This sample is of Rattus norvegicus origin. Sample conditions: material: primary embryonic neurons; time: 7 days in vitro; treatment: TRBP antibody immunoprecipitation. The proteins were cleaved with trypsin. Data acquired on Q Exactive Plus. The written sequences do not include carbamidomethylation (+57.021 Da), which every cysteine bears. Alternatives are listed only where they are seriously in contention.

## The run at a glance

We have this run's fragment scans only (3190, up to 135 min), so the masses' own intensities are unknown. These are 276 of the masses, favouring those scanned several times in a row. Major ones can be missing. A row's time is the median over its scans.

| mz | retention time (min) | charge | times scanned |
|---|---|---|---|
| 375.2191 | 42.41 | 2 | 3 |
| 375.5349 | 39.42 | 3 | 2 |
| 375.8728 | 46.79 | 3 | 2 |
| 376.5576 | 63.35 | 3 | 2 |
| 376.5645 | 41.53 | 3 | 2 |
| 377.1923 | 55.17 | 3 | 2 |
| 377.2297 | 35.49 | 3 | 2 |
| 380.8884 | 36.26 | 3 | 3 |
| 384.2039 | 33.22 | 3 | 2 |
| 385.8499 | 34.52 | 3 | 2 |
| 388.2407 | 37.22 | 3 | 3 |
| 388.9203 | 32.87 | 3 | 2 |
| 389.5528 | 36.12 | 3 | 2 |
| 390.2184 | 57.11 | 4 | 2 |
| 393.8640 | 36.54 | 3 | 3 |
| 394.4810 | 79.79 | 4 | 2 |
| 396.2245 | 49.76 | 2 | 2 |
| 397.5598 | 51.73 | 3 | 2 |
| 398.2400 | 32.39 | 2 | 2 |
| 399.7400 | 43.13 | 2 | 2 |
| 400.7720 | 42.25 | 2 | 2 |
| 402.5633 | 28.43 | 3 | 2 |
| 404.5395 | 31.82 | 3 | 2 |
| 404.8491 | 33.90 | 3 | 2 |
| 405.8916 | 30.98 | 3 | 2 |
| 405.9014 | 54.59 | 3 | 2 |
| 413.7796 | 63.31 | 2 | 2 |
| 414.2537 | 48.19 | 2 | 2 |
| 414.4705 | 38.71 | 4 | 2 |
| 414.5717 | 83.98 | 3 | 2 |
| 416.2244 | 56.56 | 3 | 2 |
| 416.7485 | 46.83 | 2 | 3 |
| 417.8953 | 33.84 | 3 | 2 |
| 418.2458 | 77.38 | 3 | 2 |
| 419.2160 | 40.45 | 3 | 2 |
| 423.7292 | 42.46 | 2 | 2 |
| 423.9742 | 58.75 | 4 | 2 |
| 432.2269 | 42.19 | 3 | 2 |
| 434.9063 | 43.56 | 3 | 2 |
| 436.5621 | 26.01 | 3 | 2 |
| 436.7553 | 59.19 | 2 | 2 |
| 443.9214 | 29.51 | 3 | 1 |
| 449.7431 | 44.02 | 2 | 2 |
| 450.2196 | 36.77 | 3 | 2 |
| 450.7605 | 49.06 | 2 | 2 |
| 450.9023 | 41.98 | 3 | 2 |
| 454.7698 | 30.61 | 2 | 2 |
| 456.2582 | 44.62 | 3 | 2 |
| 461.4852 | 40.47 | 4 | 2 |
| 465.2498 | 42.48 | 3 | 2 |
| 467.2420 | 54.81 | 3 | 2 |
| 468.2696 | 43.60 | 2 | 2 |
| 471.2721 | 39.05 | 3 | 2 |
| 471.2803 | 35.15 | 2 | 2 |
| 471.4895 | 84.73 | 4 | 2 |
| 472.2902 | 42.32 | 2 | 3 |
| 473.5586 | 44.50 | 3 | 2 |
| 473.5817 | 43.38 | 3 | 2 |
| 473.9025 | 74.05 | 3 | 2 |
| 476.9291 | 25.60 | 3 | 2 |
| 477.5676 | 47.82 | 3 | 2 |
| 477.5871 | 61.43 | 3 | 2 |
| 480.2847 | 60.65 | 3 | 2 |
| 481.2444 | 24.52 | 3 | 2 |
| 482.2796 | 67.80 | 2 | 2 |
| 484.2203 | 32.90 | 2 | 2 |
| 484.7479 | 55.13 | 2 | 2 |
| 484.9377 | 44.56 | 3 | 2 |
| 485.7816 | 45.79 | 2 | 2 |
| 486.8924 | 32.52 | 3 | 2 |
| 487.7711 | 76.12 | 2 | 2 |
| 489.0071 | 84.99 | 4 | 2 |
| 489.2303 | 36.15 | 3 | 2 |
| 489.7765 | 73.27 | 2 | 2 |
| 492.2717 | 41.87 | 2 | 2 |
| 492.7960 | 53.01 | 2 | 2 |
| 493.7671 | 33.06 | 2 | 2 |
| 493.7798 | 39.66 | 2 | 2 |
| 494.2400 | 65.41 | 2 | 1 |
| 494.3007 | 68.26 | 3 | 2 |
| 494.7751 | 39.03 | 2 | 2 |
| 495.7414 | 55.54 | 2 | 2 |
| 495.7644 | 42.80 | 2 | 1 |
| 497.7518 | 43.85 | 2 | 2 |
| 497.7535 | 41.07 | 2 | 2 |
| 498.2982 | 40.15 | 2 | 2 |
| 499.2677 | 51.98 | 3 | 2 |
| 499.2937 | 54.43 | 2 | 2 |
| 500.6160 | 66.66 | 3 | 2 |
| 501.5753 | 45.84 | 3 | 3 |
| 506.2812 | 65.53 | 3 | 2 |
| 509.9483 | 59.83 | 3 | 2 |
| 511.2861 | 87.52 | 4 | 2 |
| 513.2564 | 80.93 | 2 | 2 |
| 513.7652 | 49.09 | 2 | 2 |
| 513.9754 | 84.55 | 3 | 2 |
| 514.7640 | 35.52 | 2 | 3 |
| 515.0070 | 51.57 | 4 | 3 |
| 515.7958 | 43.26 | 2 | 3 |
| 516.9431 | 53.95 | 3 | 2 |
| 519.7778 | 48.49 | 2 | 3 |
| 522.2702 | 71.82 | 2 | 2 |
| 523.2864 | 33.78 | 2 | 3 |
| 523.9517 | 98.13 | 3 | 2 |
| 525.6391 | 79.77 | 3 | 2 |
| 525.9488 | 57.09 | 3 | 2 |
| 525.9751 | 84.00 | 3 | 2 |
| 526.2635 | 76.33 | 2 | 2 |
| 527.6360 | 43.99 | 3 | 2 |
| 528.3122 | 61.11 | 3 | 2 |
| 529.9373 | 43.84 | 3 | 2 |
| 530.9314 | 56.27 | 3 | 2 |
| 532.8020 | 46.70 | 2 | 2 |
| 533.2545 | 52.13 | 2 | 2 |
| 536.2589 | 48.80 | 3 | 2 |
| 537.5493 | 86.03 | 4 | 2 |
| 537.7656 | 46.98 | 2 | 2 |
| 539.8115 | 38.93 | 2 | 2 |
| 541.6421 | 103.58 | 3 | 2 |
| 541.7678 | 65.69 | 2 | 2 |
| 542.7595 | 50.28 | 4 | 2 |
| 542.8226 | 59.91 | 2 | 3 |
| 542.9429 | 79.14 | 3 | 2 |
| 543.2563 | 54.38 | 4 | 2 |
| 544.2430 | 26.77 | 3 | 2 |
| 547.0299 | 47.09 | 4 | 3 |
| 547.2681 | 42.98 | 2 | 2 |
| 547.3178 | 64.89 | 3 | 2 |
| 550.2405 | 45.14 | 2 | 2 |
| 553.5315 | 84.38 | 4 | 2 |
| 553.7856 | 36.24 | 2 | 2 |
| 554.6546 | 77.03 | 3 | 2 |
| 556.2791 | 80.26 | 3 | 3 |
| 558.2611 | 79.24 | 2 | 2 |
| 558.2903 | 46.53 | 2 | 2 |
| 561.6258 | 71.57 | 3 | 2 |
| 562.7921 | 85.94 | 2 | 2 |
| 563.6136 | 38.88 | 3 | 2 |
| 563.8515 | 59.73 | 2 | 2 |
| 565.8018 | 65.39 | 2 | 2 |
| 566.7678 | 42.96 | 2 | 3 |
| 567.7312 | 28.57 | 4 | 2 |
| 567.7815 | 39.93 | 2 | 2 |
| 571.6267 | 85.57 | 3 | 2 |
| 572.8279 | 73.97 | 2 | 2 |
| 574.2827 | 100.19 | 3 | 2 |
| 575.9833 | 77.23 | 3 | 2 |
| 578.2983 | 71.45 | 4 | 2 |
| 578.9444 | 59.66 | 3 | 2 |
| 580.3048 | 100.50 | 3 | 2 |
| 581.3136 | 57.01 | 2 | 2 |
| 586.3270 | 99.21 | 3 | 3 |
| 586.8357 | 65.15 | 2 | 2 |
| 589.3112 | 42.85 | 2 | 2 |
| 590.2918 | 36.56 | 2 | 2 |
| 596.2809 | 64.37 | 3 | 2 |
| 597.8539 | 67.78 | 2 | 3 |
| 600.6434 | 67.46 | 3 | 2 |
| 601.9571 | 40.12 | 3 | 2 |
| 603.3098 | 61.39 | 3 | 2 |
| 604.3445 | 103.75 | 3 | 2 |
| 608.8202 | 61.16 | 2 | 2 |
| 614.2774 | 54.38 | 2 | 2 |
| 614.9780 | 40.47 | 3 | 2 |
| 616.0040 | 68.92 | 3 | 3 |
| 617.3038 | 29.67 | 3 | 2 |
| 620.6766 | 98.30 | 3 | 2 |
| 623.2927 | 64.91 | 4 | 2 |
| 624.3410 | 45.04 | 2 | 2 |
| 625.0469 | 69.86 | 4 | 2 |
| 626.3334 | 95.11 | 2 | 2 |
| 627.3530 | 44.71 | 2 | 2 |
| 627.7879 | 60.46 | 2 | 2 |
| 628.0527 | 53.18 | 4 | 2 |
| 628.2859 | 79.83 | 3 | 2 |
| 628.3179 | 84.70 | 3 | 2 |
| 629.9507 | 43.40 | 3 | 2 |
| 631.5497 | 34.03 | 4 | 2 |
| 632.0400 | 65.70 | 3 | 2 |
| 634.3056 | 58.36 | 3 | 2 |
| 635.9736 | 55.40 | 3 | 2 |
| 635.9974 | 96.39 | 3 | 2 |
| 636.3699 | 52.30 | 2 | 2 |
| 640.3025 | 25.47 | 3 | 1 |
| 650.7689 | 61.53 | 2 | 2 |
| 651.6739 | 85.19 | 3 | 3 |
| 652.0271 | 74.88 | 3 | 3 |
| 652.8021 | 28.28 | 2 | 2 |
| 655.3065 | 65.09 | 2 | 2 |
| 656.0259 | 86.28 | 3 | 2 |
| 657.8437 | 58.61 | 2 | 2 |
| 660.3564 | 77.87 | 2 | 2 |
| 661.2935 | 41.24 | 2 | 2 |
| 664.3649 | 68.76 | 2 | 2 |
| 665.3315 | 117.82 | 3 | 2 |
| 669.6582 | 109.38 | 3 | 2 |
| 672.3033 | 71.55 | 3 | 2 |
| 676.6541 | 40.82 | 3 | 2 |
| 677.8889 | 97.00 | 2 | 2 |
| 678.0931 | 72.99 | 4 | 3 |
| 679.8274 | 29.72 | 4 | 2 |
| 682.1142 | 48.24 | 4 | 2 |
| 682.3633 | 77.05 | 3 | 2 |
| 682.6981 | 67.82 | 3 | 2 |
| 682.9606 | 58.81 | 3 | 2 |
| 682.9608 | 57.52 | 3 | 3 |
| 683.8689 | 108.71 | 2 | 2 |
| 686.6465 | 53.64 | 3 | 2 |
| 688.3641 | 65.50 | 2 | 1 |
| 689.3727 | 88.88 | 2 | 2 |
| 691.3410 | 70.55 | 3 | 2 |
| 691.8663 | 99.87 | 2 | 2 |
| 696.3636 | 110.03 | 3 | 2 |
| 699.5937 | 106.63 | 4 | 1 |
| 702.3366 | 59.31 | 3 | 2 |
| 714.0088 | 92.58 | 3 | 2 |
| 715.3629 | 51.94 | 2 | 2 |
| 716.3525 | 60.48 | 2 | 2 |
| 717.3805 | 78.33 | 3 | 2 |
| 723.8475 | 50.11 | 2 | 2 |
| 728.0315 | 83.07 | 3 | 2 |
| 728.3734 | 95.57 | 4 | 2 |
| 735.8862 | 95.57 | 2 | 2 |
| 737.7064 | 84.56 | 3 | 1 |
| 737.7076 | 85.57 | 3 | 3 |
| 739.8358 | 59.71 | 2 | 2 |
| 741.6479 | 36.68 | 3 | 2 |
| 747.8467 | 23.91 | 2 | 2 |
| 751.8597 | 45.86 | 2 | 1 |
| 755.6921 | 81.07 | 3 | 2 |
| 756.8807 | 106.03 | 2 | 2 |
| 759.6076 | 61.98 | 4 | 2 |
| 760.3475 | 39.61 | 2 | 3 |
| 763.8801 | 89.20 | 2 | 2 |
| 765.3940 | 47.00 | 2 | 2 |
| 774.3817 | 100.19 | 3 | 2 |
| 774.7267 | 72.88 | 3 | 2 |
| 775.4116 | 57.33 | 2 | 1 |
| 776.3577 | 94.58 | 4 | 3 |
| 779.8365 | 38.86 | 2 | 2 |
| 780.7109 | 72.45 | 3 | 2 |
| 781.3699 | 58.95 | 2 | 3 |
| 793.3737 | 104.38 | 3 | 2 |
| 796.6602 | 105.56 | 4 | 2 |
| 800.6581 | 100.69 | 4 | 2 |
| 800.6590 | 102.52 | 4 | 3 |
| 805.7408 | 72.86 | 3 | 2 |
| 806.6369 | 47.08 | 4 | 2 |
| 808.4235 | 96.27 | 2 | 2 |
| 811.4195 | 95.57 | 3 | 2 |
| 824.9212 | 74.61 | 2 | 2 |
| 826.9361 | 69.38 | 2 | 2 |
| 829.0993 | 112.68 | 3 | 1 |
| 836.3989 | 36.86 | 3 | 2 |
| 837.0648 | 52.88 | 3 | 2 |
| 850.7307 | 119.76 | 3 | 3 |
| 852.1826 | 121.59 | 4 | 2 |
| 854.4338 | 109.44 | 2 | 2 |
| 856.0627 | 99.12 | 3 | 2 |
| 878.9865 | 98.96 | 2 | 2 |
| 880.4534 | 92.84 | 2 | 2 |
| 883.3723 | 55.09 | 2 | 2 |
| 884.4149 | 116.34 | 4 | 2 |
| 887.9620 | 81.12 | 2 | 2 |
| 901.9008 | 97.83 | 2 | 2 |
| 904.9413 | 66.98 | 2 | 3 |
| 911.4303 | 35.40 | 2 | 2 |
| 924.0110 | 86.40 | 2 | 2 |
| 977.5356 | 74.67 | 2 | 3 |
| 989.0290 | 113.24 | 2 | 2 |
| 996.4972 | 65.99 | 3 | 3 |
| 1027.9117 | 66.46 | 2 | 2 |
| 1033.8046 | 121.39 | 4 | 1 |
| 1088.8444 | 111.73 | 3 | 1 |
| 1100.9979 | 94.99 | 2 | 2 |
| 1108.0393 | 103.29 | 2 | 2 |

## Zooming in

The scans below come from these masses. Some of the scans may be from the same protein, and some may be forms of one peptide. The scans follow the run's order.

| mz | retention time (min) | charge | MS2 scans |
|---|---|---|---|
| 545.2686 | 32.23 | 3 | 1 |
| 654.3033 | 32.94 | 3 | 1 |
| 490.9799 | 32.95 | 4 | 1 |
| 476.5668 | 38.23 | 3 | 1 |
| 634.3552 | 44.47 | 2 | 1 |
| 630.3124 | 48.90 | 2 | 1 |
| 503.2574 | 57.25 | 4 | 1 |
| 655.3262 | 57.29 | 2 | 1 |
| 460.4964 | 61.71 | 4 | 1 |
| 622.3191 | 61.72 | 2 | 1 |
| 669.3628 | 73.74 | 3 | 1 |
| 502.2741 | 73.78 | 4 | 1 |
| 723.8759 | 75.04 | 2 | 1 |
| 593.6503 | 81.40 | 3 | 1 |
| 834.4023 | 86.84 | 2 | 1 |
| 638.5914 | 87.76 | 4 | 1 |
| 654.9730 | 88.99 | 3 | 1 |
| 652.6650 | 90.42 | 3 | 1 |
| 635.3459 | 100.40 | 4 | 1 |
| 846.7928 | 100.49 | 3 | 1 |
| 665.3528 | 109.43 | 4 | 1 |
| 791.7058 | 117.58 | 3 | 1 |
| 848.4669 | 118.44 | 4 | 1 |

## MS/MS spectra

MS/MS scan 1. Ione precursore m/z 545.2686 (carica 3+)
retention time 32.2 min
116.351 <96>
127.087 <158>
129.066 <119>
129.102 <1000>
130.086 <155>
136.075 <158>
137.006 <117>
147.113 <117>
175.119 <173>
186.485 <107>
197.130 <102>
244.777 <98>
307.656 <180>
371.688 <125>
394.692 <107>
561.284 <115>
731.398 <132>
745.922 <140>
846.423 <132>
Proposed sequence: RKCDEVDGIDEVAK
Reliability: good, 90%
Source protein: Poly [ADP-ribose] polymerase 1 (Parp1, P27008)
Assignments: 129.10 -> y1-18 | 130.09 -> y1-17 | 147.11 -> y1 | 394.69 -> b6^2 | 561.28 -> y5 | 731.40 -> y7 | 846.42 -> y8

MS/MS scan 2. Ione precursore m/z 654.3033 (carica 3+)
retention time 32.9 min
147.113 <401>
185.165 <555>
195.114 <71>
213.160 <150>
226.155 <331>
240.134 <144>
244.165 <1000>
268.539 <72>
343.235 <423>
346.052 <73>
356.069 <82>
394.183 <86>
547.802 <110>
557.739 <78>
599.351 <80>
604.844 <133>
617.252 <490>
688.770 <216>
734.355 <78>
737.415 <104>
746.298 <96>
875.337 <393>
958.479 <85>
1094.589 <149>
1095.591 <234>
Proposed sequence: RSEEDEEKEEDIEVPK
Reliability: firm, 99%
Source protein: Endoribonuclease Dicer (Dicer1, A6JER2)
Assignments: 147.11 -> y1 | 226.16 -> y2-18 | 244.17 -> y2 | 343.24 -> y3 | 557.74 -> b9-18^2 | 617.25 -> b5 | 688.77 -> b11^2 | 746.30 -> b6 | 875.34 -> b7 | 958.48 -> y8

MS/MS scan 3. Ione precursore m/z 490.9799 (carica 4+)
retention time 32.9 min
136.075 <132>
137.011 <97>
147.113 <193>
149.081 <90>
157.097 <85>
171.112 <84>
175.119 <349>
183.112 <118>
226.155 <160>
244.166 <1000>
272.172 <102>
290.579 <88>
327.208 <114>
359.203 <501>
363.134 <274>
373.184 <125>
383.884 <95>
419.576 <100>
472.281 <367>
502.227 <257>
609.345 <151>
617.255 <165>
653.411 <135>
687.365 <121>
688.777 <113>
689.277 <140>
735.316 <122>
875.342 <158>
The same neutral mass as scan 2, in a different charge state and at about the same time. Recurring here: that scan's b5, b7, b11^2, y1 and y2.
Proposed sequence: RSEEDEEKEEDIEVPK
Reliability: firm, 99%
Source protein: Endoribonuclease Dicer (Dicer1, A6JER2)
Assignments: 147.11 -> y1 | 226.16 -> y2-18 | 244.17 -> y2 | 373.18 -> b3 | 472.28 -> y4 | 502.23 -> b4 | 617.26 -> b5 | 688.78 -> b11^2 | 689.28 -> b11^2 iso1 | 875.34 -> b7

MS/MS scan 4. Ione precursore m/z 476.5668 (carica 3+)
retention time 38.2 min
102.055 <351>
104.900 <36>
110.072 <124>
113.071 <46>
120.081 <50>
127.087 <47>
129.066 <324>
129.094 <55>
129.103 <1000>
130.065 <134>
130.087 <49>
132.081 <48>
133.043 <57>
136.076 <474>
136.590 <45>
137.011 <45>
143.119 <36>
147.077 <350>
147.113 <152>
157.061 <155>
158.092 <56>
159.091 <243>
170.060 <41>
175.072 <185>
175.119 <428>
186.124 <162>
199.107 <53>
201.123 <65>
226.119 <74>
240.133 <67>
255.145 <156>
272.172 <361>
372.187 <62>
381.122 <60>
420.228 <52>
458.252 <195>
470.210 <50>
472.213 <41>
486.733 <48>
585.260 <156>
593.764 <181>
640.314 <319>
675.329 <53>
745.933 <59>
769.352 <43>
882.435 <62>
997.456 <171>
Proposed sequence: SSAGKDLEYGCLK
Reliability: firm, 99%
Source protein: Endoribonuclease Dicer (Dicer1, A6JER2)
Assignments: 102.06 -> imm. E | 129.10 -> y1-18 | 130.09 -> y1-17 | 133.04 -> imm. C(cam) | 136.08 -> imm. Y | 147.08 -> a2 | 147.11 -> y1 | 157.06 -> b2-18 | 175.07 -> b2 | 372.19 -> internal AGKD | 381.12 -> internal YGC | 420.23 -> y3 | 640.31 -> y5 | 769.35 -> y6 | 882.44 -> y7 | 997.46 -> y8

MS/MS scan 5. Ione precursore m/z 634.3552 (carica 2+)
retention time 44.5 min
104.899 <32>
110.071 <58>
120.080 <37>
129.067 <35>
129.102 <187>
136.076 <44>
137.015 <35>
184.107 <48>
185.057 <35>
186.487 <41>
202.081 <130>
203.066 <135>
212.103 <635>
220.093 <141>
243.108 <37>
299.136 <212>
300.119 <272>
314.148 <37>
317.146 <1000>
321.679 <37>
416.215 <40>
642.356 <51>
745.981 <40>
Proposed sequence: SLKANQPLVPNS
Reliability: good, 90%
Source protein: Endoribonuclease Dicer (Dicer1, A6JER2)
Assignments: 184.11 -> internal PN-28 | 202.08 -> y2-18 | 203.07 -> y2-17 | 212.10 -> internal PN | 220.09 -> y2 | 243.11 -> internal NQ | 299.14 -> y3-18 | 300.12 -> y3-17 | 314.15 -> internal ANQ | 317.15 -> y3 | 321.68 -> b6^2 | 416.22 -> y4 | 642.36 -> b6

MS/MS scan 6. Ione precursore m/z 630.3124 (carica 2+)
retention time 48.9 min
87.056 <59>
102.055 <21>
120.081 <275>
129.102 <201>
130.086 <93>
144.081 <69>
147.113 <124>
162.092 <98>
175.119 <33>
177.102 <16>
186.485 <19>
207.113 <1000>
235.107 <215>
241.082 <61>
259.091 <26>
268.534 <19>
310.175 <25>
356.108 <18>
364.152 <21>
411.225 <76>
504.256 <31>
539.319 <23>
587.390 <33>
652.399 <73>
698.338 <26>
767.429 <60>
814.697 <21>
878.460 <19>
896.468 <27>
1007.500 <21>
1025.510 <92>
Proposed sequence: SFEEDLKTYK
Reliability: firm, 99%
Source protein: Endoribonuclease Dicer (Dicer1, A6JER2)
Assignments: 102.06 -> imm. E | 120.08 -> imm. F | 129.10 -> y1-18 | 130.09 -> y1-17 | 147.11 -> y1 | 207.11 -> a2 | 235.11 -> b2 | 241.08 -> internal EE-18 | 259.09 -> internal EE | 310.18 -> y2 | 364.15 -> b3 | 411.23 -> y3 | 504.26 -> y8-18^2 | 539.32 -> y4 | 652.40 -> y5 | 767.43 -> y6 | 878.46 -> y7-18 | 896.47 -> y7 | 1007.50 -> y8-18 | 1025.51 -> y8

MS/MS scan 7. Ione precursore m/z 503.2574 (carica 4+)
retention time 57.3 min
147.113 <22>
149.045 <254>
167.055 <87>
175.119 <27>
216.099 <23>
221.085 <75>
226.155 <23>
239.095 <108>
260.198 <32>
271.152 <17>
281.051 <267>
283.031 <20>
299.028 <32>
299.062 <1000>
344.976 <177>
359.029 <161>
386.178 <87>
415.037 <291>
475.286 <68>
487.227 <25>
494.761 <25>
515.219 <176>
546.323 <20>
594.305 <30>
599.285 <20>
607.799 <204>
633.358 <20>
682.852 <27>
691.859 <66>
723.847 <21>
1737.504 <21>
Proposed sequence: NRDELGFRPEYSASQLK
Reliability: firm, 99%
Source protein: Poly [ADP-ribose] polymerase 1 (Parp1, P27008)
Assignments: 147.11 -> y1 | 260.20 -> y2 | 271.15 -> b2 | 386.18 -> b3 | 475.29 -> y4 | 487.23 -> a4 | 515.22 -> b4 | 546.32 -> y5 | 599.29 -> b10-17^2 | 607.80 -> b10^2 | 633.36 -> y6 | 682.85 -> y12-18^2 | 691.86 -> y12^2 | 723.85 -> b12-18^2

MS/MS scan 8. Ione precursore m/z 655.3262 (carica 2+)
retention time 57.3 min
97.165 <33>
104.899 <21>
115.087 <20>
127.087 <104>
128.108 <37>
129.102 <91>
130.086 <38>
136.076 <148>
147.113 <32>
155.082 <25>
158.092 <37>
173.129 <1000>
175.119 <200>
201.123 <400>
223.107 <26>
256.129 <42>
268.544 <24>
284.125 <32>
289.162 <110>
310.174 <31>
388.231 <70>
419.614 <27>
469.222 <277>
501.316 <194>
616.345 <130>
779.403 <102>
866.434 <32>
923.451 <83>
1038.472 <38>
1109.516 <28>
Proposed sequence: SLAN[+0.9840]GSYDLVNR
Reliability: good, 90%
Source protein: Endoribonuclease Dicer (Dicer1, A6JER2)
Assignments: 136.08 -> imm. Y | 158.09 -> y1-17 | 173.13 -> a2 | 175.12 -> y1 | 201.12 -> b2 | 289.16 -> y2 | 388.23 -> y3 | 501.32 -> y4 | 616.35 -> y5 | 779.40 -> y6 | 866.43 -> y7 | 923.45 -> y8 | 1038.47 -> y9 | 1109.52 -> y10

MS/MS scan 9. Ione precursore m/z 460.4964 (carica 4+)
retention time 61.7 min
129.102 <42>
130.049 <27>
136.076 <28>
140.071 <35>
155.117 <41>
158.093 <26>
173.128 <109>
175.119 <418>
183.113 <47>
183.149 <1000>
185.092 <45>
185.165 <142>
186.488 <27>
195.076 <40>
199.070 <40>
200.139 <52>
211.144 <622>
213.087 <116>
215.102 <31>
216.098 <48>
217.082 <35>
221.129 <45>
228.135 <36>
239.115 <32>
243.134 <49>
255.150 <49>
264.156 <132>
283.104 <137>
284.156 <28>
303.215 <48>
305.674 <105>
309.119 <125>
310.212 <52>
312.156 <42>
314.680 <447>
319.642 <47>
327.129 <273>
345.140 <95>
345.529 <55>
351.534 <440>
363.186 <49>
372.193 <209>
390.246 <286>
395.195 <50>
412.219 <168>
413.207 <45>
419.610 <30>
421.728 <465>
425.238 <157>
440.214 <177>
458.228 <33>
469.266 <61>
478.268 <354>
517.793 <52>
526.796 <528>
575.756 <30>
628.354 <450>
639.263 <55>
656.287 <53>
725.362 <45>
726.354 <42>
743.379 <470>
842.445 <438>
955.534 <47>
Proposed sequence: ETNLESLPLVDTHSKR
Reliability: firm, 99%
Source protein: Vimentin (Vim, P31000)
Assignments: 158.09 -> y1-17 | 175.12 -> y1 | 183.15 -> internal LP-28 | 199.07 -> internal ES-18 | 200.14 -> internal NL-28 | 211.14 -> internal LP | 213.09 -> b2-18 | 215.10 -> internal VD | 216.10 -> internal TN | 217.08 -> internal ES | 228.14 -> internal NL | 239.12 -> internal TH | 243.13 -> internal LE | 255.15 -> y4-18^2 | 264.16 -> y4^2 | 303.22 -> y2 | 305.67 -> y5-18^2 | 310.21 -> internal PLV | 314.68 -> y5^2 | 327.13 -> b3-18 | 345.14 -> b3 | 351.53 -> y9^3 | 363.19 -> y6-18^2 | 372.19 -> y6^2 | 390.25 -> y3 | 421.73 -> y7^2 | 425.24 -> internal PLVD | 440.21 -> b4-18 | 458.23 -> b4 | 469.27 -> y8-18^2 | 478.27 -> y8^2 | 517.79 -> y9-18^2 | 526.80 -> y9^2 | 628.35 -> y5 | 656.29 -> b6-18 | 725.36 -> b13^2 | 726.35 -> y6-17 | 743.38 -> y6 | 842.45 -> y7 | 955.53 -> y8

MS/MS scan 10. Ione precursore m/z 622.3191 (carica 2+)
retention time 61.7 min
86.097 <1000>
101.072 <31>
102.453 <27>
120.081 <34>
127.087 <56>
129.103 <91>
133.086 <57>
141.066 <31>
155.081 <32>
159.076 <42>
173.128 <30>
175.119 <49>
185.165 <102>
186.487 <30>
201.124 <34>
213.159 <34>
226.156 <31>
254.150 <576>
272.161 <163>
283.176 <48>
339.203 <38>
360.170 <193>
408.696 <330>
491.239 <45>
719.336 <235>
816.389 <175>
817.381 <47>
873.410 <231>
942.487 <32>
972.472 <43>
Proposed sequence: ASIVGPPMGCVR
Reliability: firm, 99%
Source protein: Endoribonuclease Dicer (Dicer1, A6JER2)
Assignments: 86.10 -> imm. L/I | 127.09 -> internal GP-28 | 141.07 -> b2-18 | 155.08 -> internal GP | 159.08 -> b2 | 173.13 -> internal SI-28 | 175.12 -> y1 | 185.17 -> internal IV-28 | 201.12 -> internal SI | 213.16 -> internal IV | 254.15 -> b3-18 | 272.16 -> b3 | 360.17 -> y6^2 | 408.70 -> y7^2 | 491.24 -> y4 | 719.34 -> y6 | 816.39 -> y7 | 873.41 -> y8 | 972.47 -> y9

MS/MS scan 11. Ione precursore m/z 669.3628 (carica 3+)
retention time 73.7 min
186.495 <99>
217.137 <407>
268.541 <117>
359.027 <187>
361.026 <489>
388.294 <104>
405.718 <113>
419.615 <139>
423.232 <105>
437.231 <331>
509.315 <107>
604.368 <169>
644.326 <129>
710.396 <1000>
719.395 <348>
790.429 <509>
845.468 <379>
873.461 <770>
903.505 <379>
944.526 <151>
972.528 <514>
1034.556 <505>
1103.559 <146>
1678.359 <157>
Proposed sequence: ARAPISNYVMLADTDKIK
Reliability: firm, 99%
Source protein: Endoribonuclease Dicer (Dicer1, A6JER2)
Assignments: 388.29 -> y3 | 437.23 -> b8^2 | 509.32 -> b5 | 604.37 -> y5 | 710.40 -> b7 | 719.40 -> y6 | 790.43 -> y7 | 845.47 -> a8 | 873.46 -> b8 | 903.51 -> y8 | 944.53 -> a9 | 972.53 -> b9 | 1034.56 -> y9 | 1103.56 -> b10

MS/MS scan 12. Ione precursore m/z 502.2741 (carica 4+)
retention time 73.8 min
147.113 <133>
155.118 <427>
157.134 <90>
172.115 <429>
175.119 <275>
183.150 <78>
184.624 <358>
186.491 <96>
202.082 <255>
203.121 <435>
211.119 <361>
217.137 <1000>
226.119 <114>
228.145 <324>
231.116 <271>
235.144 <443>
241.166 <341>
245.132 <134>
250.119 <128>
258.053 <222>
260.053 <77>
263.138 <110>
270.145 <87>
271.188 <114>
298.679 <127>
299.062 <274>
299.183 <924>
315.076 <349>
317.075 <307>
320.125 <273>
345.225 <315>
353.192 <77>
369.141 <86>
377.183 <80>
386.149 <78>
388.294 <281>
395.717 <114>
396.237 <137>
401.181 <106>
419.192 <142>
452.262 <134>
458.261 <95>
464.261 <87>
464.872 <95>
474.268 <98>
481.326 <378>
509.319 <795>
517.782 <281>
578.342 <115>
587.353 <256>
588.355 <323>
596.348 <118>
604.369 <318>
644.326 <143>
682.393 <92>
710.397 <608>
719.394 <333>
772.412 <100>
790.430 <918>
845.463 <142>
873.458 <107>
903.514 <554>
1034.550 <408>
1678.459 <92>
Same neutral mass as scan 11, in a different charge state and at about the same time. Shared peaks include scan 11's b7, b8, y3, y5, y6, y7, y8 and y9.
Proposed sequence: ARAPISNYVMLADTDKIK
Reliability: firm, 99%
Source protein: Endoribonuclease Dicer (Dicer1, A6JER2)
Assignments: 147.11 -> y1 | 202.08 -> internal SN | 203.12 -> internal VM-28 | 211.12 -> b2-17 | 217.14 -> internal ML-28 | 228.15 -> b2 | 231.12 -> internal VM | 235.14 -> internal YV-28 | 245.13 -> internal ML | 263.14 -> internal YV | 271.19 -> a3 | 298.68 -> b6^2 | 299.18 -> b3 | 377.18 -> internal NYV | 388.29 -> y3 | 395.72 -> y7^2 | 396.24 -> b4 | 452.26 -> y8^2 | 458.26 -> internal TDKI | 481.33 -> a5 | 509.32 -> b5 | 517.78 -> y9^2 | 578.34 -> b6-18 | 596.35 -> b6 | 604.37 -> y5 | 710.40 -> b7 | 719.39 -> y6 | 772.41 -> y7-18 | 790.43 -> y7 | 845.46 -> a8 | 873.46 -> b8 | 903.51 -> y8 | 1034.55 -> y9

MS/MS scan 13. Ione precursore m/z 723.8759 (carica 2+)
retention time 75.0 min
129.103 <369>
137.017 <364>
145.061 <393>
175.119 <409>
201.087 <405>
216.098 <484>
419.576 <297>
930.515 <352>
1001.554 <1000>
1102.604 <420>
Proposed sequence: SGAETATDLVVLDR
Reliability: good, 90%
Source protein: Endoribonuclease Dicer (Dicer1, A6JER2)
Assignments: 145.06 -> b2 | 175.12 -> y1 | 201.09 -> internal AE | 216.10 -> b3 | 930.52 -> y8 | 1001.55 -> y9 | 1102.60 -> y10

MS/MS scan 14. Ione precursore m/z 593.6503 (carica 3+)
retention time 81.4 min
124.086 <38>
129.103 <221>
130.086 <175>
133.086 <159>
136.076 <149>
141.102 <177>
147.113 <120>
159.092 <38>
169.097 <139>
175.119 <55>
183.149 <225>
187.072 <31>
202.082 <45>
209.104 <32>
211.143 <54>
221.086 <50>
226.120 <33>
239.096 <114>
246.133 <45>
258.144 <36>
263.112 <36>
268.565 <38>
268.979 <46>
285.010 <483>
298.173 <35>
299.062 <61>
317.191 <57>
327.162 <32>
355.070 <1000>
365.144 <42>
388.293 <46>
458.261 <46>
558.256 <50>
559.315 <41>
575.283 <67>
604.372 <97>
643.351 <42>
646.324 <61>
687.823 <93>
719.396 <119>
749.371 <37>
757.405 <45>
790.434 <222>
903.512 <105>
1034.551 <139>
Compared with scan 11, this peptide measures about 227.14 Da lighter. Recurring here: scan 11's y3, y5, y6, y7, y8 and y9. Shifted by that mass: that scan's b8 to 646.32 (b6 here).
Proposed sequence: APISNYVMLADTDKIK
Reliability: firm, 99%
Source protein: Endoribonuclease Dicer (Dicer1, A6JER2)
Assignments: 129.10 -> y1-18 | 130.09 -> y1-17 | 136.08 -> imm. Y | 141.10 -> a2 | 147.11 -> y1 | 169.10 -> b2 | 365.14 -> internal SNY | 388.29 -> y3 | 458.26 -> internal TDKI | 575.28 -> internal PISNY | 604.37 -> y5 | 646.32 -> b6 | 719.40 -> y6 | 749.37 -> y13^2 | 790.43 -> y7 | 903.51 -> y8 | 1034.55 -> y9

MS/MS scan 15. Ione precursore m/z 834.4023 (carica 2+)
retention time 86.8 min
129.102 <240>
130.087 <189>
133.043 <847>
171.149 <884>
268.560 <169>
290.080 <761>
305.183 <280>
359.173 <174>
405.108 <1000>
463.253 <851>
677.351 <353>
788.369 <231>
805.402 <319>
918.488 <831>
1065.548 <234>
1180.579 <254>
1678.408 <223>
Proposed sequence: VVCEDFLQDVSASAK
Reliability: firm, 99%
Source protein: Poly [ADP-ribose] polymerase 1 (Parp1, P27008)
Assignments: 129.10 -> y1-18 | 130.09 -> y1-17 | 133.04 -> imm. C(cam) | 171.15 -> a2 | 290.08 -> internal CE | 305.18 -> y3 | 359.17 -> b3 | 405.11 -> internal CED | 463.25 -> y5 | 677.35 -> y7 | 788.37 -> y8-17 | 805.40 -> y8 | 918.49 -> y9 | 1065.55 -> y10 | 1180.58 -> y11

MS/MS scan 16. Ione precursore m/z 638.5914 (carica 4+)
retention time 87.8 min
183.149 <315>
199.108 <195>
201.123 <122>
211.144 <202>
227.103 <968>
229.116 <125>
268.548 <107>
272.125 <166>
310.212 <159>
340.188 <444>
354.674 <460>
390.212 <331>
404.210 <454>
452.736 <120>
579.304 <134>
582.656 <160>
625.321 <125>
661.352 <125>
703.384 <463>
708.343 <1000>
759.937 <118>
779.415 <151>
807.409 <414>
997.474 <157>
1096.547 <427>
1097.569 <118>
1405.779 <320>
Proposed sequence: GHRVEEVPELPLVVEDKVESYK
Reliability: good, 90%
Source protein: a variant or close relative of Large ribosomal subunit protein uL4 (Rpl4, P50878)
Assignments: 183.15 -> internal LP-28 | 199.11 -> y3^2 | 201.12 -> internal VE-28 | 211.14 -> internal LP | 227.10 -> internal PE | 229.12 -> internal VE | 310.21 -> internal PLV | 340.19 -> internal PEL | 354.67 -> b6^2 | 404.21 -> b7^2 | 452.74 -> b8^2 | 579.30 -> b5 | 625.32 -> y5 | 703.38 -> y12^2 | 708.34 -> b6 | 759.94 -> y13^2 | 779.42 -> a7 | 807.41 -> b7 | 997.47 -> y8 | 1096.55 -> y9 | 1405.78 -> y12

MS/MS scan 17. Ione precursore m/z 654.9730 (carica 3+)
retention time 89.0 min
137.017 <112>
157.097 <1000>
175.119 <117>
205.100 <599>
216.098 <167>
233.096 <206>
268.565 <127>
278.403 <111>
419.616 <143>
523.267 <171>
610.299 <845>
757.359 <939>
Proposed sequence: TMSQKEMEQLFSQYGR
Reliability: good, 90%
Source protein: a variant or close relative of ELAV-like protein 4 (Elavl4, O09032)
Assignments: 175.12 -> y1 | 205.10 -> a2 | 216.10 -> internal SQ | 233.10 -> b2 | 523.27 -> y4 | 610.30 -> y5 | 757.36 -> y6

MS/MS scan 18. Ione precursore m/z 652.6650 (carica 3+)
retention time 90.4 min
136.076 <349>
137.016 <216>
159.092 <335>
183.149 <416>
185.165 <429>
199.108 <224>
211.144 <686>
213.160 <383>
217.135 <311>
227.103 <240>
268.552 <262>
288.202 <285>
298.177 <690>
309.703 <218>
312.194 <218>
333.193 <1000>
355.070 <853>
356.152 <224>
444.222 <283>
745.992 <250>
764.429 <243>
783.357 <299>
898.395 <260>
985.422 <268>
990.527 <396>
Proposed sequence: KIPLSPFSTSDSAYEWK
Reliability: good, 90%
Source protein: Endoribonuclease Dicer (Dicer1, A6JER2)
Assignments: 136.08 -> imm. Y | 159.09 -> imm. W | 298.18 -> internal PLS | 309.70 -> b6-18^2 | 333.19 -> y2 | 444.22 -> y3-18 | 783.36 -> y6 | 898.40 -> y7 | 985.42 -> y8

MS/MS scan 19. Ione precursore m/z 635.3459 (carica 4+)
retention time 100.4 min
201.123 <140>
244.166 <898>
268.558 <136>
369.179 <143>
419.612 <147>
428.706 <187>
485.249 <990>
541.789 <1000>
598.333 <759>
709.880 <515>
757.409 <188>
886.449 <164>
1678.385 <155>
Proposed sequence: FRAHETNLLIATSVVEEGVDIPK
Reliability: good, 90%
Source protein: Endoribonuclease Dicer (Dicer1, A6JER2)
Assignments: 244.17 -> y2 | 428.71 -> b7^2 | 485.25 -> b8^2 | 541.79 -> b9^2 | 598.33 -> b10^2 | 757.41 -> y7 | 886.45 -> y8

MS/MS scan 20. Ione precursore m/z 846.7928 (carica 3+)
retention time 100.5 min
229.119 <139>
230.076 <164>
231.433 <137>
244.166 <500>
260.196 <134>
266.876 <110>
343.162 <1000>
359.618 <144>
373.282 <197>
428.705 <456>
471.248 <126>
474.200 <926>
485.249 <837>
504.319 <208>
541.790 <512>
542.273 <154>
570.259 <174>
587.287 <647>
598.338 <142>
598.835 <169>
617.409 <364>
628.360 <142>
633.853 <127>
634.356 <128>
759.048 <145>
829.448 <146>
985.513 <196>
The same neutral mass as scan 19, in a different charge state and at about the same time. Shared peaks include scan 19's b7^2, b8^2, b9^2, b10^2 and y2.
Proposed sequence: FRAHETNLLIATSVVEEGVDIPK
Reliability: good, 90%
Source protein: Endoribonuclease Dicer (Dicer1, A6JER2)
Assignments: 244.17 -> y2 | 428.71 -> b7^2 | 485.25 -> b8^2 | 541.79 -> b9^2 | 598.34 -> b10^2 | 598.84 -> b10^2 iso1 | 628.36 -> y6 | 633.85 -> b11^2 | 634.36 -> b11^2 iso1 | 985.51 -> y9

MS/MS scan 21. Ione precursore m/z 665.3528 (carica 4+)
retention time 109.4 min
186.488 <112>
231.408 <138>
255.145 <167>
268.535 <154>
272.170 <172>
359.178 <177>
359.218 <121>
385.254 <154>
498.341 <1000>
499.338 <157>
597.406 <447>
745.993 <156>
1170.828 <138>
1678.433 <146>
Proposed sequence: YSKETPFVFKLEDYQDAVIIPR
Reliability: tentative, 60%
Source protein: Endoribonuclease Dicer (Dicer1, A6JER2), if the peptide is right
Assignments: 255.15 -> y2-17 | 272.17 -> y2 | 385.25 -> y3 | 498.34 -> y4 | 597.41 -> y5

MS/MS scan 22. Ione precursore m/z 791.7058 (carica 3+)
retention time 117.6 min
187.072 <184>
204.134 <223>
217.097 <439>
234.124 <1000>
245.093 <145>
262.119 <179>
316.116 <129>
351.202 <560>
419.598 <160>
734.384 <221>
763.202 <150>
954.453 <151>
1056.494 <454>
Proposed sequence: NFGEEVDDENLRELFSQFGK
Reliability: tentative, 60%
Source protein: a variant or close relative of Polyadenylate-binding protein 1 (Pabpc1, Q9EPH8), if the peptide is right
Assignments: 187.07 -> internal GE | 204.13 -> y2 | 234.12 -> a2 | 245.09 -> b2-17 | 262.12 -> b2 | 316.12 -> internal GEE | 351.20 -> y3 | 734.38 -> y12^2 | 954.45 -> y16-18^2 | 1056.49 -> y18^2

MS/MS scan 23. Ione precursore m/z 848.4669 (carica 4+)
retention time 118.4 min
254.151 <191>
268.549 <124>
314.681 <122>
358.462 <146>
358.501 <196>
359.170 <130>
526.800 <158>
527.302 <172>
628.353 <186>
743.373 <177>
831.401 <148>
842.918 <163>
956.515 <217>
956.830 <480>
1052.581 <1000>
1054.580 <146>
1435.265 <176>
Relative to scan 9, this peptide measures about 1551.88 Da heavier. Recurring here: that scan's y5, y5^2, y6 and y9^2.
Proposed sequence: ISLPLPNFSSLNLRETNLESLPLVDTHSKR
Reliability: tentative, 60%
Source protein: Vimentin (Vim, P31000), if the peptide is right
Assignments: 314.68 -> y5^2 | 359.17 -> internal PNF | 526.80 -> y9^2 | 527.30 -> y4 | 628.35 -> y5 | 743.37 -> y6 | 956.52 -> y25^3 | 1052.58 -> y9 | 1054.58 -> y18^2

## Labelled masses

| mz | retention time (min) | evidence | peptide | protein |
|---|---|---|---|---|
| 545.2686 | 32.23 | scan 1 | RKCDEVDGIDEVAK | Parp1 |
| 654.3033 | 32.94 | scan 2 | RSEEDEEKEEDIEVPK | Dicer1 |
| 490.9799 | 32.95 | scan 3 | RSEEDEEKEEDIEVPK | Dicer1 |
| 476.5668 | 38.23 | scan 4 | SSAGKDLEYGCLK | Dicer1 |
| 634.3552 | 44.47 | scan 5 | SLKANQPLVPNS | Dicer1 |
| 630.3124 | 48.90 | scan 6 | SFEEDLKTYK | Dicer1 |
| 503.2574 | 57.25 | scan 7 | NRDELGFRPEYSASQLK | Parp1 |
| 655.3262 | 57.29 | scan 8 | SLAN[+0.9840]GSYDLVNR | Dicer1 |
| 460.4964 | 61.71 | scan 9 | ETNLESLPLVDTHSKR | Vim |
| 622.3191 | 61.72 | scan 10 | ASIVGPPMGCVR | Dicer1 |
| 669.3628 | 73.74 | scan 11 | ARAPISNYVMLADTDKIK | Dicer1 |
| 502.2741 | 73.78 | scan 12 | ARAPISNYVMLADTDKIK | Dicer1 |
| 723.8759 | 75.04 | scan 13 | SGAETATDLVVLDR | Dicer1 |
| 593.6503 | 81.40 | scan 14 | APISNYVMLADTDKIK | Dicer1 |
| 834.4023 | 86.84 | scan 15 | VVCEDFLQDVSASAK | Parp1 |
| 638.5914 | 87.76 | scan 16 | GHRVEEVPELPLVVEDKVESYK | a variant or close relative of Rpl4 |
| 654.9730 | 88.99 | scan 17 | TMSQKEMEQLFSQYGR | a variant or close relative of Elavl4 |
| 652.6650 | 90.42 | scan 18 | KIPLSPFSTSDSAYEWK | Dicer1 |
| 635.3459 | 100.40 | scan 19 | FRAHETNLLIATSVVEEGVDIPK | Dicer1 |
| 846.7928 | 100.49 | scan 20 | FRAHETNLLIATSVVEEGVDIPK | Dicer1 |
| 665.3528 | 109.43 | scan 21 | YSKETPFVFKLEDYQDAVIIPR (uncertain) | Dicer1, if the peptide is right |
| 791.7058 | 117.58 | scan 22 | NFGEEVDDENLRELFSQFGK (uncertain) | a variant or close relative of Pabpc1, if the peptide is right |
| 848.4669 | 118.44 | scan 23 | ISLPLPNFSSLNLRETNLESLPLVDTHSKR (uncertain) | Vim, if the peptide is right |

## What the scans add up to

- Scans 1, 7 and 15: 3 peptides of Poly [ADP-ribose] polymerase 1 (Parp1, P27008). These scans cover residues 166-182, 208-221 and 454-468 of its 1014 residues.
- Scans 2, 3, 4, 5, 6, 8, 10, 11, 12, 13, 14, 18, 19 and 20: 11 peptides of Endoribonuclease Dicer (Dicer1, A6JER2). These scans cover residues 232-245, 508-530, 553-580, 677-688, 1183-1194, 1464-1480, 1627-1639, 1787-1802 and 1907-1918 of its 1918 residues. Scan 21 may belong here too.